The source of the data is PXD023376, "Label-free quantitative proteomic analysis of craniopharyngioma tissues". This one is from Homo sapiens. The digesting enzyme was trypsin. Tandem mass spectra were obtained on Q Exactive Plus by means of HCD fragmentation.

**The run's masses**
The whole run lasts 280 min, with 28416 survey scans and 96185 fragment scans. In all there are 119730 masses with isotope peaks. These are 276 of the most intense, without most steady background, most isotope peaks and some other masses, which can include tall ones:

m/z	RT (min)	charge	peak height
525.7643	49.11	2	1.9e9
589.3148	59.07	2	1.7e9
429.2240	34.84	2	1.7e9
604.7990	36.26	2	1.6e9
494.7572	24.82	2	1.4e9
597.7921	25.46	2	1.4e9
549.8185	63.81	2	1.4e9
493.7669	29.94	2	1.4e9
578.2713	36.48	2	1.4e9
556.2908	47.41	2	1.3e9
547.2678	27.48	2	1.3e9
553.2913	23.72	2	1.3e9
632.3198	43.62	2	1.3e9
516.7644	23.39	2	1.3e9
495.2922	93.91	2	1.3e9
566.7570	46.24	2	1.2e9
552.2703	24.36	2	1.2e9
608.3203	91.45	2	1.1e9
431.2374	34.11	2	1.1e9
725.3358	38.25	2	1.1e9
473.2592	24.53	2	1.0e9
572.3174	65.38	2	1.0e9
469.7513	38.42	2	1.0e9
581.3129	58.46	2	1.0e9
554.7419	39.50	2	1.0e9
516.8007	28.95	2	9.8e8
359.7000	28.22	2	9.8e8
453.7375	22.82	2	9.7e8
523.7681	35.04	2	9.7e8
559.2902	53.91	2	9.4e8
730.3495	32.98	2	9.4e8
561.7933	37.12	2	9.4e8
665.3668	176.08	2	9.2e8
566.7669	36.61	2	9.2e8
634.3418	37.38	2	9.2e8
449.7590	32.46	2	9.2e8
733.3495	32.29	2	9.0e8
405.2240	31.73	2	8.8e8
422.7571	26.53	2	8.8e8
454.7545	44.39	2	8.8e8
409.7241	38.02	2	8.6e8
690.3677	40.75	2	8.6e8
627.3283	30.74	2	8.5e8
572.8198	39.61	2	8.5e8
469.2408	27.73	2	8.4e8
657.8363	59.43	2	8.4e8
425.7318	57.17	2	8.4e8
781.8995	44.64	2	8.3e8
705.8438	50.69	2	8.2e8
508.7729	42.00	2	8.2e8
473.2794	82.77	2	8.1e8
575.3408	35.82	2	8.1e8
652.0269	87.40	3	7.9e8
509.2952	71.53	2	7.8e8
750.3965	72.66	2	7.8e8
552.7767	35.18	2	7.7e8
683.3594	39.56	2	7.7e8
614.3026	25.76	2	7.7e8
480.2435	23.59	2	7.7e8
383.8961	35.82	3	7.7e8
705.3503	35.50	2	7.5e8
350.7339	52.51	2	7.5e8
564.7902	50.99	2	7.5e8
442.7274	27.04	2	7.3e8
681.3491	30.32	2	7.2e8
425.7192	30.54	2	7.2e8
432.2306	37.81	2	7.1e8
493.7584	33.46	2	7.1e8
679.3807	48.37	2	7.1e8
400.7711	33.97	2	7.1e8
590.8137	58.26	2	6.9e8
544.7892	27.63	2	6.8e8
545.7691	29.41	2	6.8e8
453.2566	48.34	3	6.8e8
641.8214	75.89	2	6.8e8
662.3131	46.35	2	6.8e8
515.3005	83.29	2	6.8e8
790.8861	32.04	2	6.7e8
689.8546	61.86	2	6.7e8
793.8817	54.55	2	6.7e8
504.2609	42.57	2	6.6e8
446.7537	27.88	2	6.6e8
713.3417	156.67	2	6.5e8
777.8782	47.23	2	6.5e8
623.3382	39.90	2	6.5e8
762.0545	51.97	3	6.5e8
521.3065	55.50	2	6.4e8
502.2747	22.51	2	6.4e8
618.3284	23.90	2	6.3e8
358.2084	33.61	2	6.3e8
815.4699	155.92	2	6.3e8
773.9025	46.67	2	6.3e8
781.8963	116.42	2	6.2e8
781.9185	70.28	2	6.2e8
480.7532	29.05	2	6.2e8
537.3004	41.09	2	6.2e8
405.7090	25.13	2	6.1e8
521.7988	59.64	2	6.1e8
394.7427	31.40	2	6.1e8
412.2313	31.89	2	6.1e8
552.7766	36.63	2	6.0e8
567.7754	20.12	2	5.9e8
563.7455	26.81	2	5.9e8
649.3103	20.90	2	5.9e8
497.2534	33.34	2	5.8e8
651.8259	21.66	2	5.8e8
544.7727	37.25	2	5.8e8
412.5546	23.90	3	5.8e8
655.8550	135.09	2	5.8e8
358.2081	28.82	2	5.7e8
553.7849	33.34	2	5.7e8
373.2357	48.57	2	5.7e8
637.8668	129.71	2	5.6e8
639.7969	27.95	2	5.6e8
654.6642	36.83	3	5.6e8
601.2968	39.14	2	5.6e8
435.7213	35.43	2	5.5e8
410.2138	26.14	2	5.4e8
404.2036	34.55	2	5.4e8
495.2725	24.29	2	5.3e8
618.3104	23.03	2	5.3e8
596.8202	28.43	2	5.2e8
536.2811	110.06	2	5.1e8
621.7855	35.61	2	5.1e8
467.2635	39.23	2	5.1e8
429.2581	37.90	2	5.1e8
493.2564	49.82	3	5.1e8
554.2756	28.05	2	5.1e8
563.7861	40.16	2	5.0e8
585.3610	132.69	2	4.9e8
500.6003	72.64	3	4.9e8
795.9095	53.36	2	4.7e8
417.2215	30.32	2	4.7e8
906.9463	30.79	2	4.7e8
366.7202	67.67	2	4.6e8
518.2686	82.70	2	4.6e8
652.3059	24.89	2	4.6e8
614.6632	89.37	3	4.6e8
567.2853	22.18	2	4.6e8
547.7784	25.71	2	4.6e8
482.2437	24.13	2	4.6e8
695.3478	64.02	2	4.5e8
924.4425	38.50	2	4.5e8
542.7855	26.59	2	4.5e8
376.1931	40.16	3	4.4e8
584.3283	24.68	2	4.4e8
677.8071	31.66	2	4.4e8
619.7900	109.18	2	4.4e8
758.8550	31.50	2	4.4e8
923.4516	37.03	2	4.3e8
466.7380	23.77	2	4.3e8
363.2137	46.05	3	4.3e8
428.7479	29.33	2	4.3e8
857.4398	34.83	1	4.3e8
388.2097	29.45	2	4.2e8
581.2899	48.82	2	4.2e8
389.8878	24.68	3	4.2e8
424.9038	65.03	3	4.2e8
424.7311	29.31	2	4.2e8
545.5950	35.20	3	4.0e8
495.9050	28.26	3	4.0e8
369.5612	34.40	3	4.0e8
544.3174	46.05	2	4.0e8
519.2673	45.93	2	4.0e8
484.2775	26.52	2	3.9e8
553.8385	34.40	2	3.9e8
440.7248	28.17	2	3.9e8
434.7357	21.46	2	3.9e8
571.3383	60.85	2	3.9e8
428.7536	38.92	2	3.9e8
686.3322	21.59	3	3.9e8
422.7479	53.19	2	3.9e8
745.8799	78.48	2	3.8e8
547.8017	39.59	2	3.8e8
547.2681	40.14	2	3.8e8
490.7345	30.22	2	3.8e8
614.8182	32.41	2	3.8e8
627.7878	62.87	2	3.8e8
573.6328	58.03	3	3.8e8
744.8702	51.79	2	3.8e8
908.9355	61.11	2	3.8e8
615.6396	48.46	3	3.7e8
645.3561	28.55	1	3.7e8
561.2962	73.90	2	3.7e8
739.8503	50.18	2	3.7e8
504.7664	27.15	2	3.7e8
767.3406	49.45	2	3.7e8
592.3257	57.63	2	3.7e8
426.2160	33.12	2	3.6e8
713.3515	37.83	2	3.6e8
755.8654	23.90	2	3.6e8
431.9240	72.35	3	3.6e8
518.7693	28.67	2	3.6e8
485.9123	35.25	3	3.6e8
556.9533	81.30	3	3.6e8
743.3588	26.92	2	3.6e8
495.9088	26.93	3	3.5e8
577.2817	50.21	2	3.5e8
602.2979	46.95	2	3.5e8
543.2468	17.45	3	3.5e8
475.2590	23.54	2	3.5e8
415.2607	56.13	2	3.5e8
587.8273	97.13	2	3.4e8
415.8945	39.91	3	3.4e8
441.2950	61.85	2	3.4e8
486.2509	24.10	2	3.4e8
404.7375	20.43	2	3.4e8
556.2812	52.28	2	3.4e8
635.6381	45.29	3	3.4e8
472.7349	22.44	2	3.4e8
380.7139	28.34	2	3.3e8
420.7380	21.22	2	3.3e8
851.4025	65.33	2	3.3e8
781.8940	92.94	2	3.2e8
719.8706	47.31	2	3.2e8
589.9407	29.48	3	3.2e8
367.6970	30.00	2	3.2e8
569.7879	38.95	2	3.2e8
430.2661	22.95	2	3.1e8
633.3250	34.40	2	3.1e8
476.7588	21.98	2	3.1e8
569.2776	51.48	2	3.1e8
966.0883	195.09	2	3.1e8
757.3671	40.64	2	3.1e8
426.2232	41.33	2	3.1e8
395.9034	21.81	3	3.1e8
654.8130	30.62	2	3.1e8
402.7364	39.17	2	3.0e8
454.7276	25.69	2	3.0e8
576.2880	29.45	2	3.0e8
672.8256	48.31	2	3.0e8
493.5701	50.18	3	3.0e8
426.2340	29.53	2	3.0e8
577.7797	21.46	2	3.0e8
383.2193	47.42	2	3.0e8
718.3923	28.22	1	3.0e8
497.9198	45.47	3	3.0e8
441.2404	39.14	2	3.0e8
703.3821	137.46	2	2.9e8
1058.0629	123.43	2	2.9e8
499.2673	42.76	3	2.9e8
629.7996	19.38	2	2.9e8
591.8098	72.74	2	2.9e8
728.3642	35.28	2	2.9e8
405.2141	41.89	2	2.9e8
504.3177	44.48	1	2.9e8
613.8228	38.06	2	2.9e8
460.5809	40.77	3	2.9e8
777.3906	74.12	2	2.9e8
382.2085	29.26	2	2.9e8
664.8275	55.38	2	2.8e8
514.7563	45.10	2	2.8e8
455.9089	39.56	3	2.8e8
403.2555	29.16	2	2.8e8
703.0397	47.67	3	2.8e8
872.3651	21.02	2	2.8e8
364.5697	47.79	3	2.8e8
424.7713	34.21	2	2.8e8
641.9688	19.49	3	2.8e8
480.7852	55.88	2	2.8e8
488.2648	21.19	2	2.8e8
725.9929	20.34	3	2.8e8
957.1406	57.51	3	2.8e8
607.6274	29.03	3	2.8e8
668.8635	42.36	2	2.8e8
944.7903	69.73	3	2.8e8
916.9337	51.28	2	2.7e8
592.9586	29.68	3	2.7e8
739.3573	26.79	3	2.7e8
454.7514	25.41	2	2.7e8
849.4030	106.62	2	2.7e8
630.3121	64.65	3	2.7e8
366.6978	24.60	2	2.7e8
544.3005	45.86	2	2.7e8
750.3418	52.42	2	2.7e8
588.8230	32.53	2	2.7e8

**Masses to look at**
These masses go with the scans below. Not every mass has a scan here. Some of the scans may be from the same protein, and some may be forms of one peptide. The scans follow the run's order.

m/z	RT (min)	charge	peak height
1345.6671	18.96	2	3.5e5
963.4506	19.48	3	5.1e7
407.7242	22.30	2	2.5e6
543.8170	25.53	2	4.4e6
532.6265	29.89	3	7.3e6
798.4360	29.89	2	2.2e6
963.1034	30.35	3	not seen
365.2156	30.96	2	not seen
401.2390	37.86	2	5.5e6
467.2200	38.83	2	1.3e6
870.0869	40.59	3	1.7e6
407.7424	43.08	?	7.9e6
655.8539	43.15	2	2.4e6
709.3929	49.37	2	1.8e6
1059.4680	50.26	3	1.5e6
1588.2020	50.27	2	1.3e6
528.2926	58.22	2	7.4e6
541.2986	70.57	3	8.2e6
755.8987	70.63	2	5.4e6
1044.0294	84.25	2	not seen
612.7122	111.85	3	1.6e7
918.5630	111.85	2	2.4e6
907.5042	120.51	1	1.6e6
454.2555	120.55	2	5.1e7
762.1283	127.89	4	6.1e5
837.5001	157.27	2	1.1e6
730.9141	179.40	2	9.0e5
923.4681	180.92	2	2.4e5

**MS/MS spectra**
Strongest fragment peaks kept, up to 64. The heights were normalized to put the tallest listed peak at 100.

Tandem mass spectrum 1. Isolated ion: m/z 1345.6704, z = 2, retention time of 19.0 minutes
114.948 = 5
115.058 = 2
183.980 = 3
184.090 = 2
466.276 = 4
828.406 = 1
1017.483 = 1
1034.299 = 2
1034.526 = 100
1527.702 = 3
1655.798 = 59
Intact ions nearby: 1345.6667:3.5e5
Putative peptide: no peptide assigned

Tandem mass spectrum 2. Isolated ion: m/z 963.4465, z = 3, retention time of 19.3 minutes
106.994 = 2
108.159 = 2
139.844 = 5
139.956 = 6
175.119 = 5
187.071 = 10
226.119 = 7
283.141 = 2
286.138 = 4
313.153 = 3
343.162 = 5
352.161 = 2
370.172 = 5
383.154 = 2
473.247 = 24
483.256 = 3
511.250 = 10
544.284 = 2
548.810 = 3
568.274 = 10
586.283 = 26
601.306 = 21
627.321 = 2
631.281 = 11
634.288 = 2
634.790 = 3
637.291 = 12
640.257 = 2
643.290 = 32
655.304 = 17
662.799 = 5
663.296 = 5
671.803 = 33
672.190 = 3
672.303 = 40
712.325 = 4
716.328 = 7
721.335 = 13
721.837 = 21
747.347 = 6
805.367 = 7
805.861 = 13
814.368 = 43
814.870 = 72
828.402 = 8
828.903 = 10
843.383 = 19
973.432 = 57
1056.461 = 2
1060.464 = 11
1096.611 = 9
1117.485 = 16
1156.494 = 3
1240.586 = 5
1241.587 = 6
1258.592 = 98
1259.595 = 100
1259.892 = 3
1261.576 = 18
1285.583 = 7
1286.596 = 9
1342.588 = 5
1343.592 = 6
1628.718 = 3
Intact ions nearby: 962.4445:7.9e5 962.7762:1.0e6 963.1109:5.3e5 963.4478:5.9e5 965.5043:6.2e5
Putative peptide: no reliable match

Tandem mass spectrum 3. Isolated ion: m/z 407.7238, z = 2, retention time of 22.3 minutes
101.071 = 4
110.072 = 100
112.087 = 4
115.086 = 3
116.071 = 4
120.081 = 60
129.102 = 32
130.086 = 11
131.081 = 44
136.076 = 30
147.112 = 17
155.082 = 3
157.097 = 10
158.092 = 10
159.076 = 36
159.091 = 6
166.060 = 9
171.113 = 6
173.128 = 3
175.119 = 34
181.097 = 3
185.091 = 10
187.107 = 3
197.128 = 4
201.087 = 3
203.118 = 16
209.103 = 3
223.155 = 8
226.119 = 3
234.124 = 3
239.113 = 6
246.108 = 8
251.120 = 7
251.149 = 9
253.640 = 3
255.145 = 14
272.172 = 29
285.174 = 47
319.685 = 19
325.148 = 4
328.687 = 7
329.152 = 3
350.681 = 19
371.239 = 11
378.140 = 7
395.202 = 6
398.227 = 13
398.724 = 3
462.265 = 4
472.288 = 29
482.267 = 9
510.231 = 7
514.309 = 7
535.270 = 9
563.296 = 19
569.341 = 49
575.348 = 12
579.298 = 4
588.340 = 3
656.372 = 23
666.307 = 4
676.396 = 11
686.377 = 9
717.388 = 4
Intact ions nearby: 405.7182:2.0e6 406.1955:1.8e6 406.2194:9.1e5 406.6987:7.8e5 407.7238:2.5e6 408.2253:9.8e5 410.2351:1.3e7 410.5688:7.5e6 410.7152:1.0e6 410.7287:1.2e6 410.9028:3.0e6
Putative peptide: SASPTVPR
Posterior probability: 99%
Alternatives: nothing close
Protein: Envoplakin (EVPL, Q92817)
Fragment assignments: imm(R-NH3) = 112.087; a2 = 131.081; int SP-CO = 157.097; y1-NH3 = 158.092; b2 = 159.076; y1 = 175.119; int SP = 185.091; int VP = 197.128; b3 = 246.108; y2-NH3 = 255.145; y2 = 272.172; y5++ = 285.174; y6-H2O++ = 319.685; b4-H2O = 325.148; y6++ = 328.687; y3 = 371.239; y4 = 472.288; y5 = 569.341; y6 = 656.372

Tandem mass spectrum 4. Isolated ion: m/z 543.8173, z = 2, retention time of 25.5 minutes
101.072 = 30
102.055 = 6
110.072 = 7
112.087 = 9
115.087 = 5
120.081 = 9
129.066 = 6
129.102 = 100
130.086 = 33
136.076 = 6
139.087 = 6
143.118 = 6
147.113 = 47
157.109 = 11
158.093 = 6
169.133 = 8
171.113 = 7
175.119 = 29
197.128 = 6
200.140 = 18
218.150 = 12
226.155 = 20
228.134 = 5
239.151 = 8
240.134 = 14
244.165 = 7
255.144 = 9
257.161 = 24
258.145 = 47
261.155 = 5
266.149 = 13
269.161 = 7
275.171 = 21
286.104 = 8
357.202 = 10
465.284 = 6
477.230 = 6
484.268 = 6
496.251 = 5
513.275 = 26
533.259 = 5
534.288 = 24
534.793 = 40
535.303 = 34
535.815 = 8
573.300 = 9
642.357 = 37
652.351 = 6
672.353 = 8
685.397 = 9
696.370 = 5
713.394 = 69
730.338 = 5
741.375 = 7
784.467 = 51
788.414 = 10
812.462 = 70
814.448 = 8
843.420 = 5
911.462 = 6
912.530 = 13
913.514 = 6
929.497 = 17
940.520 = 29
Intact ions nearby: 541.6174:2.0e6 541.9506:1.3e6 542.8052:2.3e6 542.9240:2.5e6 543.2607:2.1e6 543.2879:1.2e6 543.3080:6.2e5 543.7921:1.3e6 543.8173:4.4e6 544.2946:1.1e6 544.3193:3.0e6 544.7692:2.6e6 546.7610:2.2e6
Putative peptide: RLSVGEAVQK
Posterior probability: 99%
Alternatives: nothing close
Protein: Envoplakin (EVPL, Q92817)
Fragment assignments: imm(Q) = 101.072; imm(E) = 102.055; imm(R-NH3) = 112.087; y1-H2O = 129.102; y1-NH3 = 130.086; int AV-CO = 143.118; y1 = 147.113; int AV = 171.113; int VQ-CO = 200.140; int VQ = 228.134; b5++ = 257.161; y2-NH3 = 258.145; y2 = 275.171; b7++ = 357.202; precursor-NH3++ = 535.303; b6 = 642.357; a7 = 685.397; b7-NH3 = 696.370; b7 = 713.394; a8 = 784.467; b8 = 812.462; a9 = 912.530; b9 = 940.520

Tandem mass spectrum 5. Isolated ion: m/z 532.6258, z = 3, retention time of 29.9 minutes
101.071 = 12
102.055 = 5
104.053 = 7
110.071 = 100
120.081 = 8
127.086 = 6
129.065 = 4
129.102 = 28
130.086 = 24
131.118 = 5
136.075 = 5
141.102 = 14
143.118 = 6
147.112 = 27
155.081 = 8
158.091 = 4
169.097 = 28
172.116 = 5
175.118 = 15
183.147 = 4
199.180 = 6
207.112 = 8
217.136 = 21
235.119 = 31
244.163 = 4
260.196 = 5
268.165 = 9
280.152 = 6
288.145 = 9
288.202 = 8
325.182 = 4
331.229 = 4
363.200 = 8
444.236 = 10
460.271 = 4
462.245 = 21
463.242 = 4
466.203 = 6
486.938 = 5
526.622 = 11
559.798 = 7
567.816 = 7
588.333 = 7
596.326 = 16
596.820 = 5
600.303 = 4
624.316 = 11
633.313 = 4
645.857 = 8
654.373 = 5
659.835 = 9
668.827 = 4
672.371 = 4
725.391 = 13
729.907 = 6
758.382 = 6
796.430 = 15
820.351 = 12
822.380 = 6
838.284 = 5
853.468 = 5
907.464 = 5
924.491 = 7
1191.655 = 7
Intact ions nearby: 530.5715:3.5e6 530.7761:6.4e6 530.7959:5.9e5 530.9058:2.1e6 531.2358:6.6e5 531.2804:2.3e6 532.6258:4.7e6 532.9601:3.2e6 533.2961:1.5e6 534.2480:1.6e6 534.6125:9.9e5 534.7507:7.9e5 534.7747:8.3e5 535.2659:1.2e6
Putative peptide: HPAVGPIQAHQEALK
Posterior probability: 99%
Alternatives: nothing close
Protein: Envoplakin (EVPL, Q92817) (or a close relative)
Fragment assignments: imm(Q) = 101.071; imm(E) = 102.055; imm(H) = 110.071; int GP-CO = 127.086; y1-H2O = 129.102; y1-NH3 = 130.086; int PA-CO = 141.102; y1 = 147.112; int GP = 155.081; int PA = 169.097; b2 = 235.119; y2 = 260.196; int PAV = 268.165; b6++ = 280.152; b3-H2O = 288.145; y3 = 331.229; y6++ = 363.200; b5-H2O = 444.236; y4 = 460.271; b5 = 462.245; int AHQE = 466.203; y14+++ = 486.938; precursor-H2O+++ = 526.622; b11-H2O++ = 559.798; y10++ = 567.816; y5 = 588.333; y11++ = 596.326; b12-H2O++ = 624.316; y12++ = 645.857; b7-H2O = 654.373; b13-H2O++ = 659.835; y6 = 725.391; y14++ = 729.907; y7 = 796.430; b9-H2O = 853.468; y8-NH3 = 907.464; y8 = 924.491; y11 = 1191.655

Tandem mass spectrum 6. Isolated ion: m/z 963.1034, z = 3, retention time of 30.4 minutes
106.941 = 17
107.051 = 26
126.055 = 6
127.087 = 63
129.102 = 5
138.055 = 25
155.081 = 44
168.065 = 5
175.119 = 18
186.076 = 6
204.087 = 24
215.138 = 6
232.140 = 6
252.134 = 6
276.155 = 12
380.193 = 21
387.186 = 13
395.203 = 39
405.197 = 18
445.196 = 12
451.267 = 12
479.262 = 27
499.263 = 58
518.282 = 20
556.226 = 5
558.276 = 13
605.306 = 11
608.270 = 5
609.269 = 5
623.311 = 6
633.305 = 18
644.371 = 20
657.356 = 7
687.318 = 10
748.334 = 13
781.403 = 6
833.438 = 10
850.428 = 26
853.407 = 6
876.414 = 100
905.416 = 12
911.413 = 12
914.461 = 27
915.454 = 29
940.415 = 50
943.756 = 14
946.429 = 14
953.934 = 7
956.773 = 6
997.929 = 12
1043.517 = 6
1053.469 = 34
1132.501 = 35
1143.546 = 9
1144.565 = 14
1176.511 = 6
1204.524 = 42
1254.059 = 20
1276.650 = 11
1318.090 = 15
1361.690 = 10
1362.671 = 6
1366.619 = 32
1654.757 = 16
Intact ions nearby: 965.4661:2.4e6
Putative peptide: SIEGRRSEAC[Carbamidomethyl]PC[Carbamidomethyl]QPDSGSPLPAEEEK at M+1
Posterior probability: 50%
Alternatives: nothing close
Protein: Protein scribble homolog (SCRIB, Q14160), if the peptide is right
Fragment assignments: y1-H2O = 129.102; y2 = 276.155; b4 = 387.186; y3 = 405.197; b8 = 915.454; precursor-H2O+++ = 956.773; b21-H2O++ = 1132.501; y11 = 1143.546

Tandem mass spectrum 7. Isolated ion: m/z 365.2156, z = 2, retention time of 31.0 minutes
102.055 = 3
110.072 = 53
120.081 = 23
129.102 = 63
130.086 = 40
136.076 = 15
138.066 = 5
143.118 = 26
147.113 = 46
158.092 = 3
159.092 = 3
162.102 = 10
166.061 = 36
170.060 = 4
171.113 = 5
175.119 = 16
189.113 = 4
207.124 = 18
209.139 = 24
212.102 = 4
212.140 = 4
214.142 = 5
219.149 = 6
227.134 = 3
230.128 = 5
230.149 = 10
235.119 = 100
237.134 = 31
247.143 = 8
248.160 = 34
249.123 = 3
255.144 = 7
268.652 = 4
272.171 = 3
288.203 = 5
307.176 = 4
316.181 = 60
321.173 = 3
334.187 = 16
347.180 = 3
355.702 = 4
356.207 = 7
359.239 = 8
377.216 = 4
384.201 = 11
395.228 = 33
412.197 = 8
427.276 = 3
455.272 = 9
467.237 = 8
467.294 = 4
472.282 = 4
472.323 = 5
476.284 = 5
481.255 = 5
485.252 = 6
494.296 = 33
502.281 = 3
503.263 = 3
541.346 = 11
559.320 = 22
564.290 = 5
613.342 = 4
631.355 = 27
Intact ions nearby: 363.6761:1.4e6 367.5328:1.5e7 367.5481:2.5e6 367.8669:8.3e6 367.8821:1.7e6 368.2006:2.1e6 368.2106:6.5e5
Putative peptide: GISSLPR
Posterior probability: 85%
Alternatives: nothing close
Protein: LIM domain only protein 7 (LMO7, Q8WWI1)
Fragment assignments: a2 = 143.118; y1-NH3 = 158.092; b2 = 171.113; y1 = 175.119; a3 = 230.149; y2-NH3 = 255.144; y2 = 272.171; precursor-H2O++ = 356.207; y5 = 559.320

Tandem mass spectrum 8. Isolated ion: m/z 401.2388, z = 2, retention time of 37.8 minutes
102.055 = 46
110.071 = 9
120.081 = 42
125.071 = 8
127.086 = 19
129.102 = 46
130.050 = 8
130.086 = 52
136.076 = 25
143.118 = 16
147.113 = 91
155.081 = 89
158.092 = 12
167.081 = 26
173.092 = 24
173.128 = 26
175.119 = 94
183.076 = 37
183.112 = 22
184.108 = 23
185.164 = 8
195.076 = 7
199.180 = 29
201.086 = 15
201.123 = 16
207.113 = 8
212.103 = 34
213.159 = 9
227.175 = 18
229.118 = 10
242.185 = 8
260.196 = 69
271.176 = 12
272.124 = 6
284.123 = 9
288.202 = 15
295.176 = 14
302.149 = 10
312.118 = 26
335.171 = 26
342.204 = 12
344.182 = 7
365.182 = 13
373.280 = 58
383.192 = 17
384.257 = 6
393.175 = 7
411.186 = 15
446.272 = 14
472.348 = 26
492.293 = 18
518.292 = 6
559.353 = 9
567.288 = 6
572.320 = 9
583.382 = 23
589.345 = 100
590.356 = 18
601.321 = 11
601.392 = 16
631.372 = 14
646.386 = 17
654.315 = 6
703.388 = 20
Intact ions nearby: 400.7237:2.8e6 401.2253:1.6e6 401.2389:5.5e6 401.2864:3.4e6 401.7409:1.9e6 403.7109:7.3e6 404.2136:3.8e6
Putative peptide: EAEVLLK
Posterior probability: 99%
Alternatives: nothing close
Protein: Envoplakin (EVPL, Q92817) (or a close relative)
Fragment assignments: a1 = 102.055; y1-H2O = 129.102; y1-NH3 = 130.086; y1 = 147.113; a2 = 173.092; b2-H2O = 183.076; b2 = 201.086; y2-H2O = 242.185; y2 = 260.196; b3-H2O = 312.118; int EVL = 342.204; y3 = 373.280; b4-H2O = 411.186; y4 = 472.348; y5-H2O = 583.382; y5 = 601.392

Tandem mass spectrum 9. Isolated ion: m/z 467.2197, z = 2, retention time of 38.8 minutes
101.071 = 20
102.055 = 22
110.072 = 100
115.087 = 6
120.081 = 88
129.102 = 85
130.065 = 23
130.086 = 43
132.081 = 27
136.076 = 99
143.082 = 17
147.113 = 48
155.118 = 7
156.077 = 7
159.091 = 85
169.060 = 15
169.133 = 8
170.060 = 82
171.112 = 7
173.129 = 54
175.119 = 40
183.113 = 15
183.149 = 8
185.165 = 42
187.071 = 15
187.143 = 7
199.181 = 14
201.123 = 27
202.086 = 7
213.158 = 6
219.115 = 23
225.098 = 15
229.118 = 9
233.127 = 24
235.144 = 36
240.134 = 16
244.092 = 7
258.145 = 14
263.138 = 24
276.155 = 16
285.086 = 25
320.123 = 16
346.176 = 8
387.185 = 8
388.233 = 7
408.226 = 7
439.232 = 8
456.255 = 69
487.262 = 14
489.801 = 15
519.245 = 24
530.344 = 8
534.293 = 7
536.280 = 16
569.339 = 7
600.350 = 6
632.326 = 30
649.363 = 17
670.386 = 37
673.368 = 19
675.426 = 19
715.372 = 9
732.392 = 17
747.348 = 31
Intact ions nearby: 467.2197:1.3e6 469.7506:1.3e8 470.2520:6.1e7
Putative peptide: WDLDQEK
Posterior probability: 99%
Alternatives: nothing close
Protein: Envoplakin (EVPL, Q92817)
Fragment assignments: imm(Q) = 101.071; imm(E) = 102.055; y1-H2O = 129.102; y1-NH3 = 130.086; y1 = 147.113; imm(W) = 159.091; y2-H2O = 258.145; y2 = 276.155; y3-NH3 = 387.185; y4 = 519.245; y5 = 632.326; y6 = 747.348

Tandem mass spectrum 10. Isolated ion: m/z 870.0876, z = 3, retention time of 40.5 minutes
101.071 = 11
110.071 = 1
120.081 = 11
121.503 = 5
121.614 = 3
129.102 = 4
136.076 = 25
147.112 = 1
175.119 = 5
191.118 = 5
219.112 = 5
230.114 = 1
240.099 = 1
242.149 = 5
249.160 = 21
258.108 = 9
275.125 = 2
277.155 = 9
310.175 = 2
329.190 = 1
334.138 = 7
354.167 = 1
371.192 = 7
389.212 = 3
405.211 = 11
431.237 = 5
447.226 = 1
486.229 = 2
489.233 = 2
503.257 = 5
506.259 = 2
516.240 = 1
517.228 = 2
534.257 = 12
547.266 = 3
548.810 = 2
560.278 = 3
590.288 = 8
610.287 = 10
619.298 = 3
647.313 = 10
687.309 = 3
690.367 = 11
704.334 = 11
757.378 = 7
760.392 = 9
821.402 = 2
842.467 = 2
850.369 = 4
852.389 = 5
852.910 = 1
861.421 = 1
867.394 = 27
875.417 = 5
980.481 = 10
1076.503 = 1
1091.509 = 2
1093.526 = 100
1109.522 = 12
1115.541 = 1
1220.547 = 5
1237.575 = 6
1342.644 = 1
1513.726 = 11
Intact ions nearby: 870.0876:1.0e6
Putative peptide: no peptide assigned

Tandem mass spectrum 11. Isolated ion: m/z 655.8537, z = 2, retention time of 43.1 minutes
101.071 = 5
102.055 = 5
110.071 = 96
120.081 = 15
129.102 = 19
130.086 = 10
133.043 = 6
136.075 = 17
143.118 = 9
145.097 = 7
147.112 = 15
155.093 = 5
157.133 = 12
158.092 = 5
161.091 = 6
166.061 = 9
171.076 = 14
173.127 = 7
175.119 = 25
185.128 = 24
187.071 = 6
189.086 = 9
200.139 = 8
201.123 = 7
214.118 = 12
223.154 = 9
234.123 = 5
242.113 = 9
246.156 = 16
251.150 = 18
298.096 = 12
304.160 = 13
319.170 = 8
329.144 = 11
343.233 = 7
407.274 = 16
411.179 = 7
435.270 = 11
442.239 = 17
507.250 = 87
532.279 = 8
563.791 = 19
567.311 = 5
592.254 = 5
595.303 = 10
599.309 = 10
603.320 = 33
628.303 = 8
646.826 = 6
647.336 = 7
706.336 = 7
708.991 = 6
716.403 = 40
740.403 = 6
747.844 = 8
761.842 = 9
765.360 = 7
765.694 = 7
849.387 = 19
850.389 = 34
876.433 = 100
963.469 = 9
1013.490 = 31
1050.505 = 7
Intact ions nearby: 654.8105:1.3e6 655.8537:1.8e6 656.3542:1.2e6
Putative peptide: LALHC[Carbamidomethyl]IANVGSR
Posterior probability: 99%
Alternatives: nothing close
Protein: AP-2 complex subunit alpha-1 (AP2A1, O95782)
Fragment assignments: imm(H) = 110.071; imm(C(cam)) = 133.043; a2 = 157.133; y1-NH3 = 158.092; y1 = 175.119; b2 = 185.128; int NV = 214.118; int LH-CO = 223.154; int LH = 251.150; int HC[Carbamidomethyl] = 298.096; y3 = 319.170; a4 = 407.274; int LHC[Carbamidomethyl] = 411.179; b4 = 435.270; y9++ = 507.250; y5 = 532.279; y10++ = 563.791; b5 = 595.303; y11++ = 599.309; y6 = 603.320; precursor-NH3++ = 647.336; y7 = 716.403; y8 = 876.433; y9 = 1013.490

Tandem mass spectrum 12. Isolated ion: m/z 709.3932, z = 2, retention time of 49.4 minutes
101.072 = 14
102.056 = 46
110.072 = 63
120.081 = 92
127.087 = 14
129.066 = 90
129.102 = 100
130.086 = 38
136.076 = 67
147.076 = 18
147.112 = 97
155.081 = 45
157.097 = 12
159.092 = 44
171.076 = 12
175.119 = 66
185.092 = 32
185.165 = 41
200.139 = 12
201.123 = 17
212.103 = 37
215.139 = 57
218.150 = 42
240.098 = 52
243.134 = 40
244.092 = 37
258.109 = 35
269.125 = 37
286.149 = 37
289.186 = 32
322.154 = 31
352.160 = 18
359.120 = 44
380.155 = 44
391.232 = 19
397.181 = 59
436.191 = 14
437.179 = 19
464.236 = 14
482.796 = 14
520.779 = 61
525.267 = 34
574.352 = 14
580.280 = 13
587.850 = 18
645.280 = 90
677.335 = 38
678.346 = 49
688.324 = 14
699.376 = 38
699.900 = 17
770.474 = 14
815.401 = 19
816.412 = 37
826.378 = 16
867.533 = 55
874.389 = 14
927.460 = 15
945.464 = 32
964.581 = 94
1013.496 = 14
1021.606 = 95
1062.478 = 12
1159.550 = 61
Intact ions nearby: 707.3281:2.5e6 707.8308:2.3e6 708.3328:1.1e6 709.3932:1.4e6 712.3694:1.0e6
Putative peptide: PGGGQGPPPVTLAAAK
Posterior probability: 99%
Alternatives: nothing close
Protein: Integrin alpha-3 (ITGA3, P26006)
Fragment assignments: imm(Q) = 101.072; a2 = 127.087; y1-H2O = 129.102; y1-NH3 = 130.086; y1 = 147.112; b2 = 155.081; y2-H2O = 200.139; y2-NH3 = 201.123; b3 = 212.103; y2 = 218.150; b4 = 269.125; y3 = 289.186; b5-NH3 = 380.155; int PPPV = 391.232; b5 = 397.181; b6-H2O = 436.191; b6-NH3 = 437.179; y10++ = 482.796; y6 = 574.352; y8 = 770.474; y9 = 867.533; b11-H2O = 927.460; b11 = 945.464; y10 = 964.581; y11 = 1021.606

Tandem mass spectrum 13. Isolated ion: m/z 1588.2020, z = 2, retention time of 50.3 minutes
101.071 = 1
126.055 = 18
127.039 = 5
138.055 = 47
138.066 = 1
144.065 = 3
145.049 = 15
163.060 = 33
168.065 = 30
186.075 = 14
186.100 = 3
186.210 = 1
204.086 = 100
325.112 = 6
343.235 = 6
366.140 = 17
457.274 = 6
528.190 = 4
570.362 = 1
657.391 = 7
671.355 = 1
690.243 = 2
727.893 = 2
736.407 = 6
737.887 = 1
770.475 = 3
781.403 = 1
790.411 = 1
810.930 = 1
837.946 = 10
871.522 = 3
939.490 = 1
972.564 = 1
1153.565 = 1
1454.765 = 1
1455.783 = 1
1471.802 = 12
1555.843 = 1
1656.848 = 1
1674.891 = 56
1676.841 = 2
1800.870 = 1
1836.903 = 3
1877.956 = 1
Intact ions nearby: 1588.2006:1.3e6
Putative peptide: LSQGN[Glycan:HexNAc2Hex8]TTLSINPVK at M+1
Posterior probability: 90%
Alternatives: nothing close
Protein: Cell adhesion molecule CEACAM1 (CEACAM1, P13688)
Fragment assignments: imm(Q) = 101.071; ox HexNAc fragment = 138.055; ox HexNAc fragment = 144.065; ox HexNAc-2H2O = 168.065; ox HexNAc-H2O = 186.075; ox HexNAc = 204.086; y3 = 343.235; ox HexHexNAc = 366.140; y4 = 457.274; ox Hex2HexNAc = 528.190; y5 = 570.362; y6 = 657.391; y13-NH3++ = 671.355; Y0++ = 736.407; y7 = 770.475; Y1++ = 837.946; y8 = 871.522; Y2++ = 939.490; y9 = 972.564; Y0 = 1471.802; Y1 = 1674.891; Y2 = 1877.956

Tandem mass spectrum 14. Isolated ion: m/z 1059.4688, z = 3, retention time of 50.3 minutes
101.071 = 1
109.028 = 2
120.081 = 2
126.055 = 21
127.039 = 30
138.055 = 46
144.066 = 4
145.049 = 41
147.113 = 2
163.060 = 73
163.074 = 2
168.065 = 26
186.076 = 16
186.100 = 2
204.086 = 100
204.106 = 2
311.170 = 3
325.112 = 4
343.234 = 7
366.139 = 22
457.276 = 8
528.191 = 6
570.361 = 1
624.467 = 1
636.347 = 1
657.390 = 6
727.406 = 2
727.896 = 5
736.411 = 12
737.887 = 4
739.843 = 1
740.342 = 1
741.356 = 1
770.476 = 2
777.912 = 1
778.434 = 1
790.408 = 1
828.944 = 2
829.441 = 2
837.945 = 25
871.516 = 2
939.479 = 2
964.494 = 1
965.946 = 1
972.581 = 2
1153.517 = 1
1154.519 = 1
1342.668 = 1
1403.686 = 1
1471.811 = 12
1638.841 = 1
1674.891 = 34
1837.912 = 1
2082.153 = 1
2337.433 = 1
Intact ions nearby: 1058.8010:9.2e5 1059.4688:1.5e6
Putative peptide: LSQGN[Glycan:HexNAc2Hex8]TTLSINPVK at M+2
Posterior probability: 90%
Alternatives: nothing close
Protein: Cell adhesion molecule CEACAM1 (CEACAM1, P13688)
Fragment assignments: imm(Q) = 101.071; ox HexNAc fragment = 138.055; ox HexNAc fragment = 144.066; y1 = 147.113; ox HexNAc-2H2O = 168.065; ox HexNAc-H2O = 186.076; ox HexNAc = 204.086; b3-H2O = 311.170; y3 = 343.234; ox HexHexNAc = 366.139; y4 = 457.276; ox Hex2HexNAc = 528.191; y5 = 570.361; y12++ = 636.347; y6 = 657.390; Y0++ = 736.411; y7 = 770.476; Y1++ = 837.945; y8 = 871.516; Y2++ = 939.479; y9 = 972.581; Y0 = 1471.811; Y1 = 1674.891

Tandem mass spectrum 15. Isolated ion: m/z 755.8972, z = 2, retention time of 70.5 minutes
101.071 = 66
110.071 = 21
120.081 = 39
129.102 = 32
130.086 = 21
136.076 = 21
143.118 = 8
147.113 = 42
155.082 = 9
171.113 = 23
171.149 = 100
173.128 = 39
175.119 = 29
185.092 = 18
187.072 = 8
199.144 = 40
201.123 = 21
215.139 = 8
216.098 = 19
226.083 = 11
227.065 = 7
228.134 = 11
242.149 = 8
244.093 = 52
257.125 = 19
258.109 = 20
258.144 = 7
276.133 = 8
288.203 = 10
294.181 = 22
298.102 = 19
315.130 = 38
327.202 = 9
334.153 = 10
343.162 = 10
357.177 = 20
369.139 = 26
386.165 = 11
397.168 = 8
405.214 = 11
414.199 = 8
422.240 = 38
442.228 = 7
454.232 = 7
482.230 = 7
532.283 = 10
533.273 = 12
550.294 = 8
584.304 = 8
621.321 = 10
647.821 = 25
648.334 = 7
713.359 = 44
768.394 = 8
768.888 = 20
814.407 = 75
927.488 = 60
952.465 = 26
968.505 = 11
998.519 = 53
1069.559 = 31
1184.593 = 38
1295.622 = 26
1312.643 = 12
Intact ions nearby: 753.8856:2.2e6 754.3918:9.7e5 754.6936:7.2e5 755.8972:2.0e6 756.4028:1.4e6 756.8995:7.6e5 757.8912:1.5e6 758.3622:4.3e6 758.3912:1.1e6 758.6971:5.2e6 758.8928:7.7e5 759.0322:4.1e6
Putative peptide: VVQDAALTYQQFK
Posterior probability: 99%
Alternatives: nothing close
Protein: Envoplakin (EVPL, Q92817)
Fragment assignments: imm(Q) = 101.071; imm(F) = 120.081; y1-H2O = 129.102; y1-NH3 = 130.086; imm(Y) = 136.076; y1 = 147.113; a2 = 171.149; int DA = 187.072; b2 = 199.144; int LT = 215.139; int QD-CO = 216.098; int VQ = 228.134; int QD = 244.093; int QQ = 257.125; int DAA = 258.109; int QF = 276.133; y2 = 294.181; int QDA = 315.130; b3 = 327.202; int VQD = 343.162; int QDAA = 386.165; y3-NH3 = 405.214; int VQDA = 414.199; y3 = 422.240; b4 = 442.228; y4-H2O = 532.283; y4-NH3 = 533.273; y4 = 550.294; b6 = 584.304; y11-H2O++ = 647.821; y5 = 713.359; y6 = 814.407; y7 = 927.488; y8 = 998.519; y9 = 1069.559; y10 = 1184.593; y11-NH3 = 1295.622; y11 = 1312.643

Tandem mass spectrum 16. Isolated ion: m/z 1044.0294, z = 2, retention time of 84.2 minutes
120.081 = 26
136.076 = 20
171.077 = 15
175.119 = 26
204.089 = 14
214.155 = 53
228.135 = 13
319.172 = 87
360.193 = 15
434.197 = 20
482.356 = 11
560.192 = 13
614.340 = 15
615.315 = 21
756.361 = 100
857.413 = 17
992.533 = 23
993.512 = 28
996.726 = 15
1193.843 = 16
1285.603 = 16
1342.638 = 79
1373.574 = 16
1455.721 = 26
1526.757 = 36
Putative peptide: QIVGYAIGTQQATPGPAN[Deamidated]SGR
Posterior probability: 90%
Alternatives: nothing close
Protein: Cell adhesion molecule CEACAM1 (CEACAM1, P13688)
Fragment assignments: imm(Y) = 136.076; y1 = 175.119; a2 = 214.155; y3 = 319.172; y4 = 434.197; b6-NH3 = 615.315; y8 = 756.361; y9 = 857.413; y13 = 1285.603; y14 = 1342.638; y15 = 1455.721; y16 = 1526.757

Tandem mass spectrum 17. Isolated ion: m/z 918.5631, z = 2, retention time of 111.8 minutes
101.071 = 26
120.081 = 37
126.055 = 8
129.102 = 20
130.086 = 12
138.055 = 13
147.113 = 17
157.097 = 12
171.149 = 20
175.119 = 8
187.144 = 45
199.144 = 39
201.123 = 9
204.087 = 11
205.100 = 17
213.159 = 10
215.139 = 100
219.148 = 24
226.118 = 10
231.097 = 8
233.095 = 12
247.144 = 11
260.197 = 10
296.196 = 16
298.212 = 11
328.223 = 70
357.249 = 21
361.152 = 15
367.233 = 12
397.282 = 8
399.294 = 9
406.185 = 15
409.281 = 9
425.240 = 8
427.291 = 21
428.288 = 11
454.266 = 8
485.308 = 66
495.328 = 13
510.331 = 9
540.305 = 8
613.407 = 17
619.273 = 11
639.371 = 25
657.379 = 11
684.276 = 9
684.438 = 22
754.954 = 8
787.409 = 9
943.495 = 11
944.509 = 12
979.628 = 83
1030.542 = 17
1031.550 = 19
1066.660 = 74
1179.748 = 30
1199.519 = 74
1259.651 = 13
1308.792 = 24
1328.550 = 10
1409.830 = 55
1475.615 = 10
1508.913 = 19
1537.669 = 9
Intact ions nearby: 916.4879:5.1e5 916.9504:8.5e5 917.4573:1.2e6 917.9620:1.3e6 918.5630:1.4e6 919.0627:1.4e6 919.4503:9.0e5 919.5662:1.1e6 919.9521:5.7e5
Putative peptide: TIIVTELSPVVAKPQIK
Posterior probability: 99%
Alternatives: nothing close
Protein: Cell adhesion molecule CEACAM1 (CEACAM1, P13688)
Fragment assignments: imm(Q) = 101.071; y1-H2O = 129.102; y1-NH3 = 130.086; y1 = 147.113; int VV-CO = 171.149; a2 = 187.144; int VV = 199.144; int VT = 201.123; int IV = 213.159; b2 = 215.139; int PQ = 226.118; int TE = 231.097; y2 = 260.197; int PVV = 296.196; b3 = 328.223; int PVVA = 367.233; a4 = 399.294; b4-H2O = 409.281; b4 = 427.291; y4 = 485.308; int PVVAK = 495.328; b5-H2O = 510.331; y5 = 613.407; b6-H2O = 639.371; b6 = 657.379; y6 = 684.438; y14++ = 754.954; y9 = 979.628; y10 = 1066.660; y11 = 1179.748; y12 = 1308.792; y13 = 1409.830; y14 = 1508.913

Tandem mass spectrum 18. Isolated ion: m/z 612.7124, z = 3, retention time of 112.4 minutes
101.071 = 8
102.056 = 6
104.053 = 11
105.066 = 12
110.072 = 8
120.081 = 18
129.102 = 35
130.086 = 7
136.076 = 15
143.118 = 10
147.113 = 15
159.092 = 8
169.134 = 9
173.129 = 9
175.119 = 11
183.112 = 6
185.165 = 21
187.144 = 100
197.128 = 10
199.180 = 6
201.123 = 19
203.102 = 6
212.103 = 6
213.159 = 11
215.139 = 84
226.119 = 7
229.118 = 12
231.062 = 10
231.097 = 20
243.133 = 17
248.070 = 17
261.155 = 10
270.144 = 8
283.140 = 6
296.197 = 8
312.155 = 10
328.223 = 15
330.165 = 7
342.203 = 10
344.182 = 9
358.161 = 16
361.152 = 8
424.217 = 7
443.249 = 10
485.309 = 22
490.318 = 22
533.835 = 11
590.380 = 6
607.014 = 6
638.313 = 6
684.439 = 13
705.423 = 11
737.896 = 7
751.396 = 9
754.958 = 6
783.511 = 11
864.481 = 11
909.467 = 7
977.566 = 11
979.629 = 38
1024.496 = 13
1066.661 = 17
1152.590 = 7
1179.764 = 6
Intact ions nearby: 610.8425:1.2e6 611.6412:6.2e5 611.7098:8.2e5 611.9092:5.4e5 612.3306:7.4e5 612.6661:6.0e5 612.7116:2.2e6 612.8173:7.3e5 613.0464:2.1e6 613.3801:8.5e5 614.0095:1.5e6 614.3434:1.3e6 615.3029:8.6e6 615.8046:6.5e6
Same neutral mass as scan 17, at another charge. The peaks in common include that scan's b2, b3, y1, y4, y6, y9, y10 and y14++.
Putative peptide: TIIVTELSPVVAKPQIK
Posterior probability: 99%
Alternatives: nothing close
Protein: Cell adhesion molecule CEACAM1 (CEACAM1, P13688)
Fragment assignments: imm(Q) = 101.071; imm(E) = 102.056; y1-H2O = 129.102; y1-NH3 = 130.086; y1 = 147.113; int VT-CO = 173.129; int VT-H2O = 183.112; int IV-CO = 185.165; a2 = 187.144; b2-H2O = 197.128; int VT = 201.123; int TE-CO = 203.102; int IV = 213.159; b2 = 215.139; int PQ = 226.119; int TE = 231.097; int EL = 243.133; int PVV = 296.197; int VTE-H2O = 312.155; b3 = 328.223; int VTE = 330.165; int TEL = 344.182; int IVTE = 443.249; y4 = 485.309; y9++ = 490.318; y10++ = 533.835; y11++ = 590.380; y6 = 684.439; y13++ = 705.423; y14++ = 754.958; y7 = 783.511; y9 = 979.629; y10 = 1066.661

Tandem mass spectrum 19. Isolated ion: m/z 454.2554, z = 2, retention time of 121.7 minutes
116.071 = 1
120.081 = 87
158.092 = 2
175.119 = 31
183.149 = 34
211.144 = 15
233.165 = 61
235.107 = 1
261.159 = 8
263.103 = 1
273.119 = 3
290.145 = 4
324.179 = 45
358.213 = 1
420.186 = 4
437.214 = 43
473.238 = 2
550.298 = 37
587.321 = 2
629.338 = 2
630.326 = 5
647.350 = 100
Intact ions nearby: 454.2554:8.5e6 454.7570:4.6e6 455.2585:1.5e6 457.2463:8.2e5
Putative peptide: FLPLFDR
Posterior probability: 99%
Alternatives: nothing close
Protein: 10 kDa heat shock protein, mitochondrial (HSPE1, P61604)
Fragment assignments: imm(F) = 120.081; y1-NH3 = 158.092; y1 = 175.119; int LP-CO = 183.149; int LP = 211.144; a2 = 233.165; int FD-CO = 235.107; b2 = 261.159; int FD = 263.103; y2-NH3 = 273.119; y2 = 290.145; y5++ = 324.179; b3 = 358.213; y3-NH3 = 420.186; y3 = 437.214; int PLFD = 473.238; y4 = 550.298; y5-H2O = 629.338; y5-NH3 = 630.326; y5 = 647.350

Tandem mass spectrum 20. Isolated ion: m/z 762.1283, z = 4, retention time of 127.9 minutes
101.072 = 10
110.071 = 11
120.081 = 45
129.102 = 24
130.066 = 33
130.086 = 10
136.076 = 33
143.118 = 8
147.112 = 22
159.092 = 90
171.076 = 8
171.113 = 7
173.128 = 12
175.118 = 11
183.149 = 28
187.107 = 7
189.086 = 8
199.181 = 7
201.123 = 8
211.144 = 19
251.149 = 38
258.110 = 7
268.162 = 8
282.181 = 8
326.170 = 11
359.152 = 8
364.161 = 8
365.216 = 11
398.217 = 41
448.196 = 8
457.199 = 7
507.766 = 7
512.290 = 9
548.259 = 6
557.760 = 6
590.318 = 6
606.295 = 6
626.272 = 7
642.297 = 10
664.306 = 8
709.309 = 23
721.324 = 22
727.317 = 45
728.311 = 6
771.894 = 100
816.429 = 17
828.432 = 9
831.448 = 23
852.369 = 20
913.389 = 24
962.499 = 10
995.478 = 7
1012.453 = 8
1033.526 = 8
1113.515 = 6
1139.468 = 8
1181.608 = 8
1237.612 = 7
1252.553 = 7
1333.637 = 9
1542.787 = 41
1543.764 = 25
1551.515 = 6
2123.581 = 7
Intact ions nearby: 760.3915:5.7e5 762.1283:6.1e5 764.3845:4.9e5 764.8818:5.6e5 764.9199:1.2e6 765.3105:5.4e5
Putative peptide: HLC[Carbamidomethyl]TNTWVTSTSIPIDTDEERPVMLK at M+2
Posterior probability: 90%
Alternatives: nothing close
Protein: Inositol 1,4,5-trisphosphate-gated calcium channel ITPR2 (ITPR2, Q14571)
Fragment assignments: imm(H) = 110.071; y1-H2O = 129.102; y1-NH3 = 130.086; y1 = 147.112; imm(W) = 159.092; int TS-H2O = 171.076; int VT-CO = 173.128; int IP-CO = 183.149; int TS = 189.086; int VT = 201.123; int IP = 211.144; b2 = 251.149; int PID = 326.170; b6++ = 364.161; b7-H2O++ = 448.196; b7++ = 457.199; b9-H2O++ = 548.259; b5 = 626.272; b11-H2O++ = 642.297; b6-H2O = 709.309; b6 = 727.317; y13++ = 771.894; y14++ = 828.432; b7 = 913.389; b8 = 1012.453; b9 = 1113.515; y13 = 1542.787

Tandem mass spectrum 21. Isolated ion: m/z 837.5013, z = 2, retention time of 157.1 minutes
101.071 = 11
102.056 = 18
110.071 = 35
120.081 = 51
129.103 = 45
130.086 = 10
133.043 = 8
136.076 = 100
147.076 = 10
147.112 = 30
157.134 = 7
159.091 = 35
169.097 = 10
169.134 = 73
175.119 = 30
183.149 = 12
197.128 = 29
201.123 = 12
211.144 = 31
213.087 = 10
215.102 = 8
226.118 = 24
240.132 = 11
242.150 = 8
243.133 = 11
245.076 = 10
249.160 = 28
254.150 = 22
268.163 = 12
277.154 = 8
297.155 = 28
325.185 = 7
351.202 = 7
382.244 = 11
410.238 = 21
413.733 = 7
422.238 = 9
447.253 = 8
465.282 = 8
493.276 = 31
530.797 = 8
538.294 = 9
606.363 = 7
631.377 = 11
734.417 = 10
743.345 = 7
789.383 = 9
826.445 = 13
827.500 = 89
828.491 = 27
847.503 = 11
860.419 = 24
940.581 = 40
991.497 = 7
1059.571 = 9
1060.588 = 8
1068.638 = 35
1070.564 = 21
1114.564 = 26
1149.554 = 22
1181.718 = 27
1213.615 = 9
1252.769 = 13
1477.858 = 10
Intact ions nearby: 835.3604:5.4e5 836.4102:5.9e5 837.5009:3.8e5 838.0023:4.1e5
Putative peptide: PVGPAALQLPVALNSVK
Posterior probability: 99%
Alternatives: nothing close
Protein: Envoplakin (EVPL, Q92817)
Fragment assignments: imm(Q) = 101.071; y1-H2O = 129.103; y1-NH3 = 130.086; y1 = 147.112; a2 = 169.134; b2 = 197.128; int GPA = 226.118; int PAA = 240.132; b3 = 254.150; int PVA = 268.163; int GPAA = 297.155; int VGPA = 325.185; b4 = 351.202; b5 = 422.238; y4 = 447.253; a6 = 465.282; b6 = 493.276; b7 = 606.363; y6 = 631.377; b8 = 734.417; y8 = 827.500; precursor-H2O++ = 828.491; b9 = 847.503; y9 = 940.581; y10 = 1068.638; y11 = 1181.718; y12 = 1252.769; y15 = 1477.858

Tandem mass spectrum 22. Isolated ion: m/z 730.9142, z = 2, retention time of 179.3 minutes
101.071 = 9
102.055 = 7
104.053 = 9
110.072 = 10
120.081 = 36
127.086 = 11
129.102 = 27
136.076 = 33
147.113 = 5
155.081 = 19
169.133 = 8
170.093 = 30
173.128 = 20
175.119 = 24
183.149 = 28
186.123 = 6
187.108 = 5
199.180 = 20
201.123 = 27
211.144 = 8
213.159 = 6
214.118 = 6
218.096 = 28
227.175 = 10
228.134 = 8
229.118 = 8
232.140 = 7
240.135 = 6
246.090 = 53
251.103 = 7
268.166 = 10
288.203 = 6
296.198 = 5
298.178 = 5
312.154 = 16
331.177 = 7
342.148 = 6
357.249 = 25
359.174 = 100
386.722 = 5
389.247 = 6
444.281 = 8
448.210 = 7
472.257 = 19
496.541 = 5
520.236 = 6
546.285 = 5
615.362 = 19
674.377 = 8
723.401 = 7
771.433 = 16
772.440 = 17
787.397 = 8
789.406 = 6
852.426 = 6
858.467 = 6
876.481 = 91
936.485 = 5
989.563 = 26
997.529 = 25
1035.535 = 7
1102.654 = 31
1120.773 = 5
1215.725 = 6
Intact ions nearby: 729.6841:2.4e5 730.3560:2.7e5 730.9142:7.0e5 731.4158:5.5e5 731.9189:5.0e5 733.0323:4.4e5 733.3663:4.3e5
Putative peptide: NMLLIPTSFSPLK
Posterior probability: 99%
Alternatives: nothing close
Protein: Protein NipSnap homolog 3A (NIPSNAP3A, Q9UFN0)
Fragment assignments: imm(M) = 104.053; imm(F) = 120.081; y1-H2O = 129.102; y1 = 147.113; int IP-CO = 183.149; int LL-CO = 199.180; int IP = 211.144; a2 = 218.096; int LL = 227.175; b2 = 246.090; int SPL = 298.178; a3 = 331.177; b3-NH3 = 342.148; y3 = 357.249; b3 = 359.174; y4 = 444.281; b4 = 472.257; int PTSFS = 520.236; y8-H2O = 858.467; y8 = 876.481; y9 = 989.563; y10 = 1102.654; y11 = 1215.725

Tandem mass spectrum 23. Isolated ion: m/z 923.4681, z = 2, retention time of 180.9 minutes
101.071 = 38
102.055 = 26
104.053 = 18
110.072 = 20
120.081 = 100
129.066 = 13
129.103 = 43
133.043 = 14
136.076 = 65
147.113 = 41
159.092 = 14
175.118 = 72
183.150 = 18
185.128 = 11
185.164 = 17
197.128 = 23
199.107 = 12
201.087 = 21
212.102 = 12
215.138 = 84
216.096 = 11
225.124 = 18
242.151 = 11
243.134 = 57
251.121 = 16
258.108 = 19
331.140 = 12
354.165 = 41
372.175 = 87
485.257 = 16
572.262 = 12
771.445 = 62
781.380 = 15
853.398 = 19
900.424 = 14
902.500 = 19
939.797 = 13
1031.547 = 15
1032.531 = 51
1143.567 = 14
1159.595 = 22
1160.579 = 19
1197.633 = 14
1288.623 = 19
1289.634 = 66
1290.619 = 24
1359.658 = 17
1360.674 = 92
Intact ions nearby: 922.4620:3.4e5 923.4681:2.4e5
Putative peptide: none found

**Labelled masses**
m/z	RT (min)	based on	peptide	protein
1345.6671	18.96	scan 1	unknown	-
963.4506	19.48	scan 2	unknown	-
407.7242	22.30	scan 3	SASPTVPR	EVPL
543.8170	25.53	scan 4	RLSVGEAVQK	EVPL
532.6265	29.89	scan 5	HPAVGPIQAHQEALK	EVPL (or a close relative)
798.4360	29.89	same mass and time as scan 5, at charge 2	HPAVGPIQAHQEALK	EVPL (or a close relative)
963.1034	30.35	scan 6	SIEGRRSEAC[Carbamidomethyl]PC[Carbamidomethyl]QPDSGSPLPAEEEK at M+1 (uncertain)	SCRIB, if the peptide is right
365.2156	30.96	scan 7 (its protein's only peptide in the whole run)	GISSLPR	LMO7 (rests on one peptide)
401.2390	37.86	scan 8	EAEVLLK	EVPL (or a close relative)
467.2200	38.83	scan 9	WDLDQEK	EVPL
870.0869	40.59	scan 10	unknown	-
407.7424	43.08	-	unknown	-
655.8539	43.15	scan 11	LALHC[Carbamidomethyl]IANVGSR	AP2A1
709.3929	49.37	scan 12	PGGGQGPPPVTLAAAK	ITGA3
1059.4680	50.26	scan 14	LSQGN[Glycan:HexNAc2Hex8]TTLSINPVK at M+2	CEACAM1
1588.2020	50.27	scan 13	LSQGN[Glycan:HexNAc2Hex8]TTLSINPVK at M+1	CEACAM1
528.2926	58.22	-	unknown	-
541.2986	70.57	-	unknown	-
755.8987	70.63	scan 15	VVQDAALTYQQFK	EVPL
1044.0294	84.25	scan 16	QIVGYAIGTQQATPGPAN[Deamidated]SGR	CEACAM1
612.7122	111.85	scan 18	TIIVTELSPVVAKPQIK	CEACAM1
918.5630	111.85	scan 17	TIIVTELSPVVAKPQIK	CEACAM1
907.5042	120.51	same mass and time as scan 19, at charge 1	FLPLFDR	HSPE1
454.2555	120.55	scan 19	FLPLFDR	HSPE1
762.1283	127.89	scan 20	HLC[Carbamidomethyl]TNTWVTSTSIPIDTDEERPVMLK at M+2	ITPR2
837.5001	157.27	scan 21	PVGPAALQLPVALNSVK	EVPL
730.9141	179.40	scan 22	NMLLIPTSFSPLK	NIPSNAP3A
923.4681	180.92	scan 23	unknown	-

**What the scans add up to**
- Scans 3, 4, 5, 8, 9, 15 and 21: 7 peptides of Envoplakin (EVPL, Q92817). These scans cover residues 89-95, 298-312, 598-614, 744-756, 1483-1489, 1914-1923 and 2023-2030 of its 2033 residues. 2 of the peptides could also come from a close relative.
- Scans 13, 14, 16, 17 and 18: 3 peptides of Cell adhesion molecule CEACAM1 (CEACAM1, P13688). These scans cover residues 78-98, 315-331 and 374-387 of its 526 residues.